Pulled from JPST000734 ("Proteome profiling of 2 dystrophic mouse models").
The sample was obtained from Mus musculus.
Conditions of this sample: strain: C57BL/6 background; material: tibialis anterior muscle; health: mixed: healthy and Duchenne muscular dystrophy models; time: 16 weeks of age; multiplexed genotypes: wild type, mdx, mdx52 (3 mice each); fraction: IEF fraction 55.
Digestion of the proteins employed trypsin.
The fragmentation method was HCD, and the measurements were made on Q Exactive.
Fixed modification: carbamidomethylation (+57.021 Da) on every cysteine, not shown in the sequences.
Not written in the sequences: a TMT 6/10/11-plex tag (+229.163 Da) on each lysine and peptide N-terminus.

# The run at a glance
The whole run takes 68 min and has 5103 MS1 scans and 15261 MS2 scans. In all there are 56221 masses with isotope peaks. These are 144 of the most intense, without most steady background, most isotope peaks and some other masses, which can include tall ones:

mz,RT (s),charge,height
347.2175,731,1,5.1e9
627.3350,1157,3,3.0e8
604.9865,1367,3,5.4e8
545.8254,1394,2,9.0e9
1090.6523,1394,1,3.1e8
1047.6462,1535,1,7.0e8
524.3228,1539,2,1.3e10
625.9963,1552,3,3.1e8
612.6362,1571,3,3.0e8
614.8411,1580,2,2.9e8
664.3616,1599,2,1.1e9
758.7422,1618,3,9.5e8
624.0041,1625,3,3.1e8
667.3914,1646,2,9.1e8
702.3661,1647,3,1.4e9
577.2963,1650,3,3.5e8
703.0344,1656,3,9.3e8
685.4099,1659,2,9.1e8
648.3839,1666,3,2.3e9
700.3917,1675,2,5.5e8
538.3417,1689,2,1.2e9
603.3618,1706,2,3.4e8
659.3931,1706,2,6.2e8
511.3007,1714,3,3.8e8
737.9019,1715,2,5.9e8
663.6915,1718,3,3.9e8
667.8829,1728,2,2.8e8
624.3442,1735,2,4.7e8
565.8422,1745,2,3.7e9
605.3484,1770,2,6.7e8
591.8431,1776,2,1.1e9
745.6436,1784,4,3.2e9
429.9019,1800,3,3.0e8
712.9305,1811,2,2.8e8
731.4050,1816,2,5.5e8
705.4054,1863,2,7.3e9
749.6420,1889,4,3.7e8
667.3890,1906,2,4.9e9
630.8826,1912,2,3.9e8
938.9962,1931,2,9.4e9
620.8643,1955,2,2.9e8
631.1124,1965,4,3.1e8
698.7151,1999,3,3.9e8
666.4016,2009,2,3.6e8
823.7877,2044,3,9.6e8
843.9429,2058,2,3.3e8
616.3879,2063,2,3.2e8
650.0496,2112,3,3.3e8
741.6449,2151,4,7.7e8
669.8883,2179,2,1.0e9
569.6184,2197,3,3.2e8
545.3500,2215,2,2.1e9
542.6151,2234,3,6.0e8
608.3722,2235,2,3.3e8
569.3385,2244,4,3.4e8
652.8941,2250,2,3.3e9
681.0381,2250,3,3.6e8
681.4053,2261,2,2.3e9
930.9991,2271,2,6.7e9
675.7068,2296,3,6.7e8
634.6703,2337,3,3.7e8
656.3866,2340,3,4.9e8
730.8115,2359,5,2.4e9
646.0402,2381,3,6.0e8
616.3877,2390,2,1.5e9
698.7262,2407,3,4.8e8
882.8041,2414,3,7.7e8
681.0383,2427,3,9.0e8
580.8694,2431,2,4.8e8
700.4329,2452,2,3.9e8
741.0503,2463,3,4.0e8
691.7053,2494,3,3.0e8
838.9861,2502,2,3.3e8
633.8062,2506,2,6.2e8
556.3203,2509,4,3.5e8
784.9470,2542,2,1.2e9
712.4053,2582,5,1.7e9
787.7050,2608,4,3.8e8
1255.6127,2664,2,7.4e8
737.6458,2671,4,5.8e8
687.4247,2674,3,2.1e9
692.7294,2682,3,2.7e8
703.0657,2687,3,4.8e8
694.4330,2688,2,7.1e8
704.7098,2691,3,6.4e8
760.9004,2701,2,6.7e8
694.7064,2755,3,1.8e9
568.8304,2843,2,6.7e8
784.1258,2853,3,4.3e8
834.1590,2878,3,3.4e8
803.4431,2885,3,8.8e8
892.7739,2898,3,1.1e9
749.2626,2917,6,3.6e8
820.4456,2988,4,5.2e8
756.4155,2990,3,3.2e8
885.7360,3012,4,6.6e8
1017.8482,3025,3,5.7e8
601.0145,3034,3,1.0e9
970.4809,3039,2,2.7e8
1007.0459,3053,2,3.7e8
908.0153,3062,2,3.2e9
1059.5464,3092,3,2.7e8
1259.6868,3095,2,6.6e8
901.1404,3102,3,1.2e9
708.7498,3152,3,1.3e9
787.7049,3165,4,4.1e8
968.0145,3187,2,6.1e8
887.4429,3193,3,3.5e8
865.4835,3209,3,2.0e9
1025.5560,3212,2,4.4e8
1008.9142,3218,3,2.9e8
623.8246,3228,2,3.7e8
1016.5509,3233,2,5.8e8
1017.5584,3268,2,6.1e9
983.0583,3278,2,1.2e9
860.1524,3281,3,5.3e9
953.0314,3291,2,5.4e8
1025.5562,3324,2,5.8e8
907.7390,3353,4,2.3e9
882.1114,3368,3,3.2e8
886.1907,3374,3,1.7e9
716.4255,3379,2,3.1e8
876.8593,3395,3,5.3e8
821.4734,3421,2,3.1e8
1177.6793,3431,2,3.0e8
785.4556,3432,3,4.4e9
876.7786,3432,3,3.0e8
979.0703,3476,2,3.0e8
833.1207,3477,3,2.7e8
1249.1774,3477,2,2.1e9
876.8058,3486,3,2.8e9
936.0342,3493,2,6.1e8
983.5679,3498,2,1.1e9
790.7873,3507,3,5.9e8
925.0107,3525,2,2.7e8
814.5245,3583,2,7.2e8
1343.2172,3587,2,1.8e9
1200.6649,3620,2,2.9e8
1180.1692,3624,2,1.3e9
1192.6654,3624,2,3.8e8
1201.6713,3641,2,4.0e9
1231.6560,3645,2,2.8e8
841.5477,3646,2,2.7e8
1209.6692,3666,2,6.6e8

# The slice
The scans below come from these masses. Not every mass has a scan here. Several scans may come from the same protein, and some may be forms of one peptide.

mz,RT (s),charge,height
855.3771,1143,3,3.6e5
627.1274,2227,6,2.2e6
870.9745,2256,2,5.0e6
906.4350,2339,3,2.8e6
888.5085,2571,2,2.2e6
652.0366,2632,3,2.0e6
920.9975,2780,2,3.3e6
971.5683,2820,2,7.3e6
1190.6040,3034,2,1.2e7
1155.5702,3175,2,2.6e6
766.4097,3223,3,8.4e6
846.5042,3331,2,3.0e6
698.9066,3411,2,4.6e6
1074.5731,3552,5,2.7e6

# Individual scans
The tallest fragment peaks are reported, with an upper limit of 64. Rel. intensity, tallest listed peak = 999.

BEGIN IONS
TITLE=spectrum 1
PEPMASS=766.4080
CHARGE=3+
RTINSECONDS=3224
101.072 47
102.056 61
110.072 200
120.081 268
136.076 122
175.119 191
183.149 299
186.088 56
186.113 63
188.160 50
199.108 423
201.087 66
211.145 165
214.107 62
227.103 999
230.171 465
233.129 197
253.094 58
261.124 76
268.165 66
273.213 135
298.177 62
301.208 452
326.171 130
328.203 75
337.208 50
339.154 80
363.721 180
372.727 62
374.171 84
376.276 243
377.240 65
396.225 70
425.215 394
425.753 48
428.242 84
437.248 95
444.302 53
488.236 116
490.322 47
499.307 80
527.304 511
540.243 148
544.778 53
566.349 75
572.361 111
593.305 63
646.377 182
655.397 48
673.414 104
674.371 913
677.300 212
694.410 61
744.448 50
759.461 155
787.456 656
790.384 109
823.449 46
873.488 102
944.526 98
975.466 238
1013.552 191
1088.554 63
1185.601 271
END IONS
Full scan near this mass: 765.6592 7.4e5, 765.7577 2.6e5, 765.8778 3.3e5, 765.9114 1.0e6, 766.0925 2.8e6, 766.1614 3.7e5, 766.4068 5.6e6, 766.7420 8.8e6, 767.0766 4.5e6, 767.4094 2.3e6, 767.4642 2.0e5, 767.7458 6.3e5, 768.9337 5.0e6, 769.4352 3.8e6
Candidate: APEFLPEVPLGQLHDSYR
Chance of being right: 99%
Protein: Bridge-like lipid transfer protein family member 2 (Bltp2, Q5SYL3)
Interpreted peaks: 175.119 y1 | 425.215 y3 | 540.243 y4 | 677.300 y5 | 339.154 y5 2+ | 790.384 y6 | 975.466 y8 | 488.236 y8 2+ | 1088.554 y9 | 544.778 y9 2+ | 1185.601 y10 | 593.305 y10 2+ | 301.208 b1 | 527.304 b3 | 674.371 b4 | 787.456 b5 | 1013.552 b7 | 273.213 a1 | 499.307 a3 | 646.377 a4 | 759.461 a5 | 183.149 internal LP-CO | 186.088 internal GQ | 199.108 internal PE-CO | 211.145 internal LP | 227.103 internal PE | 253.094 internal HD | 268.165 internal PLG | 326.171 internal PEV | 374.171 internal PEF | 396.225 internal PLGQ | 101.072 Imm-Q | 102.056 Imm-E | 110.072 Imm-H | 120.081 Imm-F | 136.076 Imm-Y | 230.171 tag ion

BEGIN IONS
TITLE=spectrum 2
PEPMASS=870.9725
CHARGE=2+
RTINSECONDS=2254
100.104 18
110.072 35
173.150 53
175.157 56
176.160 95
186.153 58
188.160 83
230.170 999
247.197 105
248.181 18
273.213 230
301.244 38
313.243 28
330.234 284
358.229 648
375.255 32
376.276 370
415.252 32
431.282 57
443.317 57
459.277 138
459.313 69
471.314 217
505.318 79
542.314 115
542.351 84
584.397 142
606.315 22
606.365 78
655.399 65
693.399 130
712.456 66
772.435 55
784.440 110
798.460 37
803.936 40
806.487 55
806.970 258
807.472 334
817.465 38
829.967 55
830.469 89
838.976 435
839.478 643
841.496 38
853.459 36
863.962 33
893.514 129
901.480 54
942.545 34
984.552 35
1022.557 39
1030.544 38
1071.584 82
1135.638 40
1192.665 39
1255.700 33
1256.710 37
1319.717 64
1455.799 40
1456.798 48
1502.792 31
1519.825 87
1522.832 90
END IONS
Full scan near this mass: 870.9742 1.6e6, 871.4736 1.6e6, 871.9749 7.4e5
Candidate: QTM(ox)LESLSTEK
Chance of being right: 90%
Protein: Golgin subfamily A member 5 (Golga5, Q9QYE6)
Interpreted peaks: 376.276 y1 | 505.318 y2 | 606.365 y3 | 693.399 y4 | 806.487 y5 | 893.514 y6 | 1022.557 y7 | 1135.638 y8 | 358.229 b1 | 459.277 b2 | 606.315 b3 | 542.314 b3-CH4SO | 655.399 b4-CH4SO | 784.440 b5-CH4SO | 984.552 b7-CH4SO | 1030.544 b7-H2O | 1071.584 b8-CH4SO | 330.234 a1 | 431.282 a2 | 838.976 prec-CH4SO 2+ | 230.170 tag ion | 839.478 prec-CH4SO 2+ M+1

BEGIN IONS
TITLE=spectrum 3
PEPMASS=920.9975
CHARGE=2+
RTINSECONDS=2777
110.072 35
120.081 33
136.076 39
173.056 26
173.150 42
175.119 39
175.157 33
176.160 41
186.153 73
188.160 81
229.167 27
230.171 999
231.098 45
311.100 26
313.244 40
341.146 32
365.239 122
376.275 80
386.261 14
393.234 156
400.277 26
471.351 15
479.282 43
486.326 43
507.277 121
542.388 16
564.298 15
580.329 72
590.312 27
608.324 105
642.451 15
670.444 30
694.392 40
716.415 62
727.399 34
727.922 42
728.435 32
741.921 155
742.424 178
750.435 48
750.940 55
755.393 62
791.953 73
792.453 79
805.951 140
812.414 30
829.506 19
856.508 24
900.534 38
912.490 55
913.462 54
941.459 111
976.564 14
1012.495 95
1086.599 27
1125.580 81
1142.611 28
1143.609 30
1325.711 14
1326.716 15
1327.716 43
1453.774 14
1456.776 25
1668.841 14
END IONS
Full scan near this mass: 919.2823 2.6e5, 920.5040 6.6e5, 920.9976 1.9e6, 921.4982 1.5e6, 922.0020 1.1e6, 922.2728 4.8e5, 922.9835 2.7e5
Candidate: YNTFGEALKQPD
Chance of being right: 99%
Protein: Carbonic anhydrase 3 (Ca3, P16015)
Interpreted peaks: 231.098 y2 | 716.415 y4 | 829.506 y5 | 900.534 y6 | 1086.599 y8 | 393.234 b1 | 507.277 b2 | 608.324 b3 | 755.393 b4 | 812.414 b5 | 941.459 b6 | 1012.495 b7 | 1125.580 b8 | 741.921 b9 2+ | 805.951 b10 2+ | 341.146 y3-H2O | 590.312 b3-H2O | 365.239 a1 | 479.282 a2 | 580.329 a3 | 727.399 a4 | 913.462 a6 | 912.490 prec-NH3 2+ | 542.388 internal ALK | 670.444 internal ALKQ | 120.081 Imm-F | 136.076 Imm-Y | 230.171 tag ion | 742.424 b9 2+ M+1

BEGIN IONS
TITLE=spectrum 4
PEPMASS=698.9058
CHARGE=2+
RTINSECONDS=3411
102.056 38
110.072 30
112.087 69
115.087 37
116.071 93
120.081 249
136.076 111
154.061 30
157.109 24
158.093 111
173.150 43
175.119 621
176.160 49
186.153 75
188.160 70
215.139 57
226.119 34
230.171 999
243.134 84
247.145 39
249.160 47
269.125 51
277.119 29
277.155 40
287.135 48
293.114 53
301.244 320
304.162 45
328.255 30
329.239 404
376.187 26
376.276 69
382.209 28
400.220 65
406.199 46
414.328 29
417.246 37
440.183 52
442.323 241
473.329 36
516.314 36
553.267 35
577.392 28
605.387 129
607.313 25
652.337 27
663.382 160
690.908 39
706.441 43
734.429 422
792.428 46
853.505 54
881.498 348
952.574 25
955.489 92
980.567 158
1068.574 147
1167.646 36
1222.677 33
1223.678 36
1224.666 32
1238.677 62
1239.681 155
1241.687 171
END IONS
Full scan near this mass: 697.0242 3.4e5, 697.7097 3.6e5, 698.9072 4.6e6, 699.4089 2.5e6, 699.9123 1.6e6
Candidate: VLYEFVLER
Chance of being right: 99%
Protein: Interferon-related developmental regulator 1 (Ifrd1, P19182)
Interpreted peaks: 175.119 y1 | 304.162 y2 | 417.246 y3 | 516.314 y4 | 663.382 y5 | 792.428 y6 | 955.489 y7 | 1068.574 y8 | 329.239 b1 | 442.323 b2 | 605.387 b3 | 734.429 b4 | 881.498 b5 | 980.567 b6 | 157.109 y1-H2O | 158.093 y1-NH3 | 287.135 y2-NH3 | 400.220 y3-NH3 | 301.244 a1 | 414.328 a2 | 577.392 a3 | 853.505 a5 | 952.574 a6 | 215.139 internal LE-CO | 243.134 internal LE | 247.145 internal FV | 249.160 internal LY-CO | 277.119 internal EF | 277.155 internal LY | 293.114 internal YE | 376.187 internal EFV | 406.199 internal LYE | 440.183 internal YEF | 553.267 internal LYEF | 102.056 Imm-E | 112.087 Imm-R-NH3 | 120.081 Imm-F | 136.076 Imm-Y | 230.171 tag ion

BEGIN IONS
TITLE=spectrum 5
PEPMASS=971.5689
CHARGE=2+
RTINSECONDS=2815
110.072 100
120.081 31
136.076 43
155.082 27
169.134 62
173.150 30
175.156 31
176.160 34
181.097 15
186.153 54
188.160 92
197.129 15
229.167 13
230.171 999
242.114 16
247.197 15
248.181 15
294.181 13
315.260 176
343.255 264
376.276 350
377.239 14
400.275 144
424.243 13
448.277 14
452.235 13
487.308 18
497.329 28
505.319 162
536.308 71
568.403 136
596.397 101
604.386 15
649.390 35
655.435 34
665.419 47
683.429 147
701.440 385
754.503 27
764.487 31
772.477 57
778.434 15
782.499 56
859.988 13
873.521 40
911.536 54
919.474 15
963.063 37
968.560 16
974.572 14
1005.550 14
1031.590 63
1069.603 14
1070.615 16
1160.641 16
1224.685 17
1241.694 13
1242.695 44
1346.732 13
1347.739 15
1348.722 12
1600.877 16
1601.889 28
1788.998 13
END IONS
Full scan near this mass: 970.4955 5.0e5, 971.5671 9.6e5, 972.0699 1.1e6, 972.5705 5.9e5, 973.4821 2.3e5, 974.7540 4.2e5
Candidate: LGPVSVEGTTAPVEK
Chance of being right: 99%
Protein: Tenascin XB (Tnxb, A0A5F8MPH8)
Interpreted peaks: 376.276 y1 | 505.319 y2 | 604.386 y3 | 701.440 y4 | 772.477 y5 | 873.521 y6 | 974.572 y7 | 1031.590 y8 | 1160.641 y9 | 1346.732 y11 | 343.255 b1 | 400.275 b2 | 497.329 b3 | 596.397 b4 | 683.429 b5 | 782.499 b6 | 911.536 b7 | 968.560 b8 | 1069.603 b9 | 1241.694 b11 | 487.308 y2-H2O | 665.419 b5-H2O | 764.487 b6-H2O | 315.260 a1 | 568.403 a4 | 655.435 a5 | 754.503 a6 | 155.082 internal GP | 169.134 internal PV-CO | 197.129 internal PV | 230.171 tag ion | 1070.615 b9 M+1 | 1347.739 y11 M+1

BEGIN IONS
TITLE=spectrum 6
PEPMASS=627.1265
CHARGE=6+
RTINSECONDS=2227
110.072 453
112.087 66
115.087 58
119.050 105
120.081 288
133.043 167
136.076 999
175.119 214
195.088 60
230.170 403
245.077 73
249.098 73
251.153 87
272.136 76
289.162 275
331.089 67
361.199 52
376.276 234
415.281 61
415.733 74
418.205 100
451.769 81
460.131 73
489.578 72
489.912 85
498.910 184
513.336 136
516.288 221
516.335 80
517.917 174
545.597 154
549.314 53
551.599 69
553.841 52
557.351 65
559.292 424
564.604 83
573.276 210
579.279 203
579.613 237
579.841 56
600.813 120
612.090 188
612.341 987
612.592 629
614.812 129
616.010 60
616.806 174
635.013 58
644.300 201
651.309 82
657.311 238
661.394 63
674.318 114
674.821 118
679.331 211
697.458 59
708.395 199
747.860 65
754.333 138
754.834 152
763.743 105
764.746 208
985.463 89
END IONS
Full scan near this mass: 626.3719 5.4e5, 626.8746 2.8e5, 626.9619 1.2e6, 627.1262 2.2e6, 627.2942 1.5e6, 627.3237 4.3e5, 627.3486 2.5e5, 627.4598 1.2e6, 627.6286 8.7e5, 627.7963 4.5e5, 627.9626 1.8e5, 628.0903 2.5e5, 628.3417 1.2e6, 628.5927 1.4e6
Candidate: RDSIESSSHEHGTTFSYVCDDGFRIPEENR picked at isotope +1
Chance of being right: 99%
Protein: Complement factor H (Cfh, P06909)
Interpreted peaks: 175.119 y1 | 289.162 y2 | 418.205 y3 | 644.300 y5 | 559.292 y9 2+ | 616.806 y10 2+ | 674.318 y11 2+ | 754.333 y12 2+ | 251.153 b2 2+ | 415.733 b5 2+ | 614.812 b9 2+ | 679.331 b10 2+ | 747.860 b11 2+ | 498.910 b11 3+ | 517.917 b12 3+ | 551.599 b13 3+ | 272.136 y2-NH3 | 985.463 b16-H2O 2+ | 195.088 internal HG | 361.199 internal GFR | 110.072 Imm-H | 112.087 Imm-R-NH3 | 120.081 Imm-F | 133.043 Imm-C(cam) | 136.076 Imm-Y | 230.170 tag ion | 674.821 y11 2+ M+1 | 754.834 y12 2+ M+1

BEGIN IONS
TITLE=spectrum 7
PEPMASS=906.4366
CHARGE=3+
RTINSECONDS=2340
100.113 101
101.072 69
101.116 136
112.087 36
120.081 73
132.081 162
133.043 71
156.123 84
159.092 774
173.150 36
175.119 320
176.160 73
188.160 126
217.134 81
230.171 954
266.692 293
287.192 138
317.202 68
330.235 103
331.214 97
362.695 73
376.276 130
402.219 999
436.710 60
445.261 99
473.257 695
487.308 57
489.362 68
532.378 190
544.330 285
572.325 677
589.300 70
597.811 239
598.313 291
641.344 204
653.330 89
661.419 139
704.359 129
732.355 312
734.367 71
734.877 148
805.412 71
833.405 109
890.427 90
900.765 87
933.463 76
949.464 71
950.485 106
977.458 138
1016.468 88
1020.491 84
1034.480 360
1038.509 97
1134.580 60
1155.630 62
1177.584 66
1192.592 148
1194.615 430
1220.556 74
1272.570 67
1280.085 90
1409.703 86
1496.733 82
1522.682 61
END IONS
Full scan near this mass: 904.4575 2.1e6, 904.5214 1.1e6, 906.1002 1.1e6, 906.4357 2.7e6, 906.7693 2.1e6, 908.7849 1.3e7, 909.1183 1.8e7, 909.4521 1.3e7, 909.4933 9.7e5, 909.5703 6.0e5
Candidate: GDAVCTGSGWSSQPFCEEKR picked at isotope +1
Chance of being right: 99%
Protein: Complement factor H (Cfh, P06909)
Interpreted peaks: 175.119 y1 | 532.378 y2 | 266.692 y2 2+ | 661.419 y3 | 331.214 y3 2+ | 950.485 y5 | 1194.615 y7 | 597.811 y7 2+ | 1409.703 y9 | 1496.733 y10 | 287.192 b1 | 402.219 b2 | 473.257 b3 | 572.325 b4 | 732.355 b5 | 833.405 b6 | 890.427 b7 | 977.458 b8 | 1034.480 b9 | 1220.556 b10 | 1522.682 b13 | 933.463 y5-NH3 | 1177.584 y7-NH3 | 589.300 y7-NH3 2+ | 653.330 y8-NH3 2+ | 1016.468 b9-H2O | 445.261 a3 | 544.330 a4 | 704.359 a5 | 805.412 a6 | 949.464 a8 | 487.308 internal EK | 101.072 Imm-Q | 112.087 Imm-R-NH3 | 120.081 Imm-F | 133.043 Imm-C(cam) | 159.092 Imm-W | 230.171 tag ion | 598.313 y7 2+ M+1

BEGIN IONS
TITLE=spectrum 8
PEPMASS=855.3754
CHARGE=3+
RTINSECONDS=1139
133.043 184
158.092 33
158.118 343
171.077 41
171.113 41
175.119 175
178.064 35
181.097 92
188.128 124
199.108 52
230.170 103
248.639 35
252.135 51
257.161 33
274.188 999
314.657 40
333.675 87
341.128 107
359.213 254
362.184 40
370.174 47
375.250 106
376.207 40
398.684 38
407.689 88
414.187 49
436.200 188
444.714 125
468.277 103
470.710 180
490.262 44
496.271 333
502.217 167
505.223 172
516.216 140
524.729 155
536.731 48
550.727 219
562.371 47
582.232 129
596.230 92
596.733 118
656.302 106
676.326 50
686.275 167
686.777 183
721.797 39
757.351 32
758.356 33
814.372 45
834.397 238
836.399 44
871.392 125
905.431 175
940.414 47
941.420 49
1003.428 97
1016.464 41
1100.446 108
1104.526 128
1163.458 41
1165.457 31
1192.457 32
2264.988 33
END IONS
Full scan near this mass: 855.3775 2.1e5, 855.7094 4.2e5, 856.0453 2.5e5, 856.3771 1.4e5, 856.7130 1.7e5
Candidate: EHCTGGCCPTAAQAGTGQ(deam)TDVR
Chance of being right: 95%
Protein: Tenascin XB (Tnxb, A0A5F8MPH8)
Interpreted peaks: 175.119 y1 | 274.188 y2 | 490.262 y4 | 676.326 y6 | 834.397 y8 | 905.431 y9 | 1104.526 y11 | 359.213 b1 | 496.271 b2 | 248.639 b2 2+ | 656.302 b3 | 757.351 b4 | 814.372 b5 | 407.689 b5 2+ | 871.392 b6 | 436.200 b6 2+ | 516.216 b7 2+ | 596.230 b8 2+ | 158.092 y1-NH3 | 257.161 y2-NH3 | 1016.464 y10-NH3 | 370.174 b4-H2O 2+ | 398.684 b5-H2O 2+ | 686.275 b10-H2O 2+ | 721.797 b11-H2O 2+ | 468.277 a2 | 171.113 internal PT-CO | 181.097 internal PT-H2O | 199.108 internal PT | 133.043 Imm-C(cam) | 230.170 tag ion | 596.733 b8 2+ M+1 | 686.777 b10-H2O 2+ M+1

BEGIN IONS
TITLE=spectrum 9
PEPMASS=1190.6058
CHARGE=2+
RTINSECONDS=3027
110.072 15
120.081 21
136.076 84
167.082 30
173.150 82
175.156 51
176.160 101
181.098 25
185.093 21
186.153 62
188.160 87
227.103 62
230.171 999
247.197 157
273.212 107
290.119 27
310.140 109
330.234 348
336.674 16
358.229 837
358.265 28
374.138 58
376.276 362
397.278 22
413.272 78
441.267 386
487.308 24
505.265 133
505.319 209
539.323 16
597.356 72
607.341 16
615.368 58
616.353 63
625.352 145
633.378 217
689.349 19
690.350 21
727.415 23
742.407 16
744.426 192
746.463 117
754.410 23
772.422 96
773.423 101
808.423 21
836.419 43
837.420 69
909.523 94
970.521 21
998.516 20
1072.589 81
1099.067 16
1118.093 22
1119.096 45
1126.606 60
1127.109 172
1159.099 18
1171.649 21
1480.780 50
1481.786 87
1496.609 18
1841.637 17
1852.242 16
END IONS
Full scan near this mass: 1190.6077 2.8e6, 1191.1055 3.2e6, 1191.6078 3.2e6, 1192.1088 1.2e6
Candidate: QM(ox)PSFPEM(ox)VYYIQEK
Chance of being right: 99%
Protein: Proteasome adapter and scaffold protein ECM29 (Ecpas, Q6PDI5)
Interpreted peaks: 376.276 y1 | 505.319 y2 | 633.378 y3 | 746.463 y4 | 909.523 y5 | 1072.589 y6 | 1171.649 y7 | 358.229 b1 | 505.265 b2 | 689.349 b4 | 836.419 b5 | 358.265 y1-H2O | 487.308 y2-H2O | 615.368 y3-H2O | 616.353 y3-NH3 | 837.420 y11-H2O 2+ | 441.267 b2-CH4SO | 625.352 b4-CH4SO | 772.422 b5-CH4SO | 998.516 b7-CH4SO | 330.234 a1 | 808.423 a5 | 167.082 internal PS-H2O | 185.093 internal PS | 227.103 internal PE | 374.138 internal PEM(ox) | 120.081 Imm-F | 136.076 Imm-Y | 230.171 tag ion

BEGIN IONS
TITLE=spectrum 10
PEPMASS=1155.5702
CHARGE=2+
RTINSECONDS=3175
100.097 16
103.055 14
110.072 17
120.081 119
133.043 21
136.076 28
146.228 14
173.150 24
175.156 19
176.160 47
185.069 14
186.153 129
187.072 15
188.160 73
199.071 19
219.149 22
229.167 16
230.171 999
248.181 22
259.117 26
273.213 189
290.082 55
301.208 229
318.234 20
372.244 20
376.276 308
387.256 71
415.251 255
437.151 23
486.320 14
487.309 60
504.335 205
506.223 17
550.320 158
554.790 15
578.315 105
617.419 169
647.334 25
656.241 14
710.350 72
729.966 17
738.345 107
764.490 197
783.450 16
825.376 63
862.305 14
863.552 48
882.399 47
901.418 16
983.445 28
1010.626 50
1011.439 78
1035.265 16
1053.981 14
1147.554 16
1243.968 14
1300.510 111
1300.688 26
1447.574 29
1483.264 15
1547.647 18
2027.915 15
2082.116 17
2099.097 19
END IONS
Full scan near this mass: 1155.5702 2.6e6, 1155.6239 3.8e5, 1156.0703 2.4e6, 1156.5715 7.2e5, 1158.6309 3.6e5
Candidate: ANYCSGECEFVFLQK
Chance of being right: 99%
Protein: Growth/differentiation factor 8 (Mstn, O08689)
Interpreted peaks: 376.276 y1 | 504.335 y2 | 617.419 y3 | 764.490 y4 | 863.552 y5 | 1010.626 y6 | 301.208 b1 | 415.251 b2 | 578.315 b3 | 738.345 b4 | 825.376 b5 | 882.399 b6 | 1011.439 b7 | 1300.510 b9 | 1447.574 b10 | 486.320 y2-H2O | 487.309 y2-NH3 | 273.213 a1 | 387.256 a2 | 550.320 a3 | 710.350 a4 | 983.445 a7 | 187.072 internal GE | 290.082 internal EC | 437.151 internal CEF | 120.081 Imm-F | 133.043 Imm-C(cam) | 136.076 Imm-Y | 230.171 tag ion

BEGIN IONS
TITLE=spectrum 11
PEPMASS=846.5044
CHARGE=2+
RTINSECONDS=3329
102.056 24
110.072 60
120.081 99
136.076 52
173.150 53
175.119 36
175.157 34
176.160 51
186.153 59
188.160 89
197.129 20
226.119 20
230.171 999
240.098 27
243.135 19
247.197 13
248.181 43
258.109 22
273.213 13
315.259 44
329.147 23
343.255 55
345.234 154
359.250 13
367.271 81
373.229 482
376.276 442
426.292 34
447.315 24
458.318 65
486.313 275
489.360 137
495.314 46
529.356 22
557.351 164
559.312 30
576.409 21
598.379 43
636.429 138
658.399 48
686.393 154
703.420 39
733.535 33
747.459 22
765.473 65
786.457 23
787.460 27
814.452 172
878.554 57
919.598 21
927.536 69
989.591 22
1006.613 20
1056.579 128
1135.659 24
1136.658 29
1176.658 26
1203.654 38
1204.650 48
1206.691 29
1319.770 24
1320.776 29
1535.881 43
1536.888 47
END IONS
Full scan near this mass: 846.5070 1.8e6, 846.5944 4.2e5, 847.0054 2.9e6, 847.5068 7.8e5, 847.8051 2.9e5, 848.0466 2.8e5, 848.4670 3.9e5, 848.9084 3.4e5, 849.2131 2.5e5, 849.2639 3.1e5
Candidate: E(me)LAEQLEFIK
Chance of being right: 90%
Protein: Laminin subunit beta-1 (Lamb1, P02469)
Interpreted peaks: 376.276 y1 | 489.360 y2 | 636.429 y3 | 765.473 y4 | 878.554 y5 | 1006.613 y6 | 1135.659 y7 | 1206.691 y8 | 1319.770 y9 | 373.229 b1 | 486.313 b2 | 557.351 b3 | 686.393 b4 | 814.452 b5 | 927.536 b6 | 1056.579 b7 | 1203.654 b8 | 359.250 y1-NH3 | 747.459 y4-H2O | 989.591 y6-NH3 | 345.234 a1 | 458.318 a2 | 529.356 a3 | 658.399 a4 | 786.457 a5 | 240.098 internal EQ-H2O | 243.135 internal LE | 258.109 internal EQ | 329.147 internal AEQ | 102.056 Imm-E | 120.081 Imm-F | 230.171 tag ion | 1136.658 y7 M+1 | 1204.650 b8 M+1 | 1320.776 y9 M+1

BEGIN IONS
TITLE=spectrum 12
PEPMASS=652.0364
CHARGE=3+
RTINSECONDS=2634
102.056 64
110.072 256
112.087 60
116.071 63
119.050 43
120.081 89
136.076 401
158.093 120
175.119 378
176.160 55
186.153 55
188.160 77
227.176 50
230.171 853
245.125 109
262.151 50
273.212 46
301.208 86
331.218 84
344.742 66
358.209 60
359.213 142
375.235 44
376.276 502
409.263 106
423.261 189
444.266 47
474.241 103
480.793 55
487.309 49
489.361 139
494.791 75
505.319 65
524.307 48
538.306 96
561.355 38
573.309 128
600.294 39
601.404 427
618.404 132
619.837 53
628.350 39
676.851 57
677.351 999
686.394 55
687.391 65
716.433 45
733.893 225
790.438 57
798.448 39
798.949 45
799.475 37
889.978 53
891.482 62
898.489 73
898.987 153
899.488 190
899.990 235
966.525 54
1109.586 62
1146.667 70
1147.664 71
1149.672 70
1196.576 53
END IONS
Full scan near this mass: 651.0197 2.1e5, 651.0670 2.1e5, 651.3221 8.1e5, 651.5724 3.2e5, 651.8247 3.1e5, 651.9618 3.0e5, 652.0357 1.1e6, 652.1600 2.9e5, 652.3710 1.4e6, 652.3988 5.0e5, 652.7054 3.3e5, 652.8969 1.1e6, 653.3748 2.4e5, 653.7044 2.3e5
Candidate: EKEE(me)SYDLILSR
Chance of being right: 90%
Protein: Glutathione S-transferase A4 (Gsta4, P24472)
Interpreted peaks: 175.119 y1 | 262.151 y2 | 375.235 y3 | 601.404 y5 | 301.208 y5 2+ | 716.433 y6 | 966.525 y8 | 1109.586 y9 | 798.448 y11 2+ | 359.213 b1 | 423.261 b3 2+ | 494.791 b4 2+ | 538.306 b5 2+ | 619.837 b6 2+ | 677.351 b7 2+ | 733.893 b8 2+ | 790.438 b9 2+ | 158.093 y1-NH3 | 245.125 y2-NH3 | 358.209 y3-NH3 | 331.218 a1 | 227.176 internal LI | 487.309 internal KE | 102.056 Imm-E | 112.087 Imm-R-NH3 | 136.076 Imm-Y | 230.171 tag ion | 798.949 y11 2+ M+1

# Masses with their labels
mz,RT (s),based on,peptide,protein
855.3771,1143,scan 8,EHCTGGCCPTAAQAGTGQ(deam)TDVR,Tnxb
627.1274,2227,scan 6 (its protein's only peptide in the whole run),RDSIESSSHEHGTTFSYVCDDGFRIPEENR picked at isotope +1,Cfh (rests on one peptide)
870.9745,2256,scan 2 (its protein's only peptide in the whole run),QTM(ox)LESLSTEK,Golga5 (rests on one peptide)
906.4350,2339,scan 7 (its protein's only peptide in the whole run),GDAVCTGSGWSSQPFCEEKR picked at isotope +1,Cfh (rests on one peptide)
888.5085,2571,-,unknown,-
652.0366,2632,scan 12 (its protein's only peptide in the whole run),EKEE(me)SYDLILSR,Gsta4 (rests on one peptide)
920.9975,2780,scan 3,YNTFGEALKQPD,Ca3
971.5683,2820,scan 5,LGPVSVEGTTAPVEK,Tnxb
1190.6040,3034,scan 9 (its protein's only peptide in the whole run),QM(ox)PSFPEM(ox)VYYIQEK,Ecpas (rests on one peptide)
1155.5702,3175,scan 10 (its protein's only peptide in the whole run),ANYCSGECEFVFLQK,Mstn (rests on one peptide)
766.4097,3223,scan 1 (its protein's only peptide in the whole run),APEFLPEVPLGQLHDSYR,Bltp2 (rests on one peptide)
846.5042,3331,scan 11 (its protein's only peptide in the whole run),E(me)LAEQLEFIK,Lamb1 (rests on one peptide)
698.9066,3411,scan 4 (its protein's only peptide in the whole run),VLYEFVLER,Ifrd1 (rests on one peptide)
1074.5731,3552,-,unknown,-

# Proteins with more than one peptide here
- Scans 5 and 8: 2 peptides of Tenascin XB (Tnxb, A0A5F8MPH8). These scans cover residues 108-129 and 3548-3562 of its 4356 residues.
- Scans 6 and 7: 2 peptides of Complement factor H (Cfh, P06909). These scans cover residues 247-266 and 888-917 of its 1234 residues.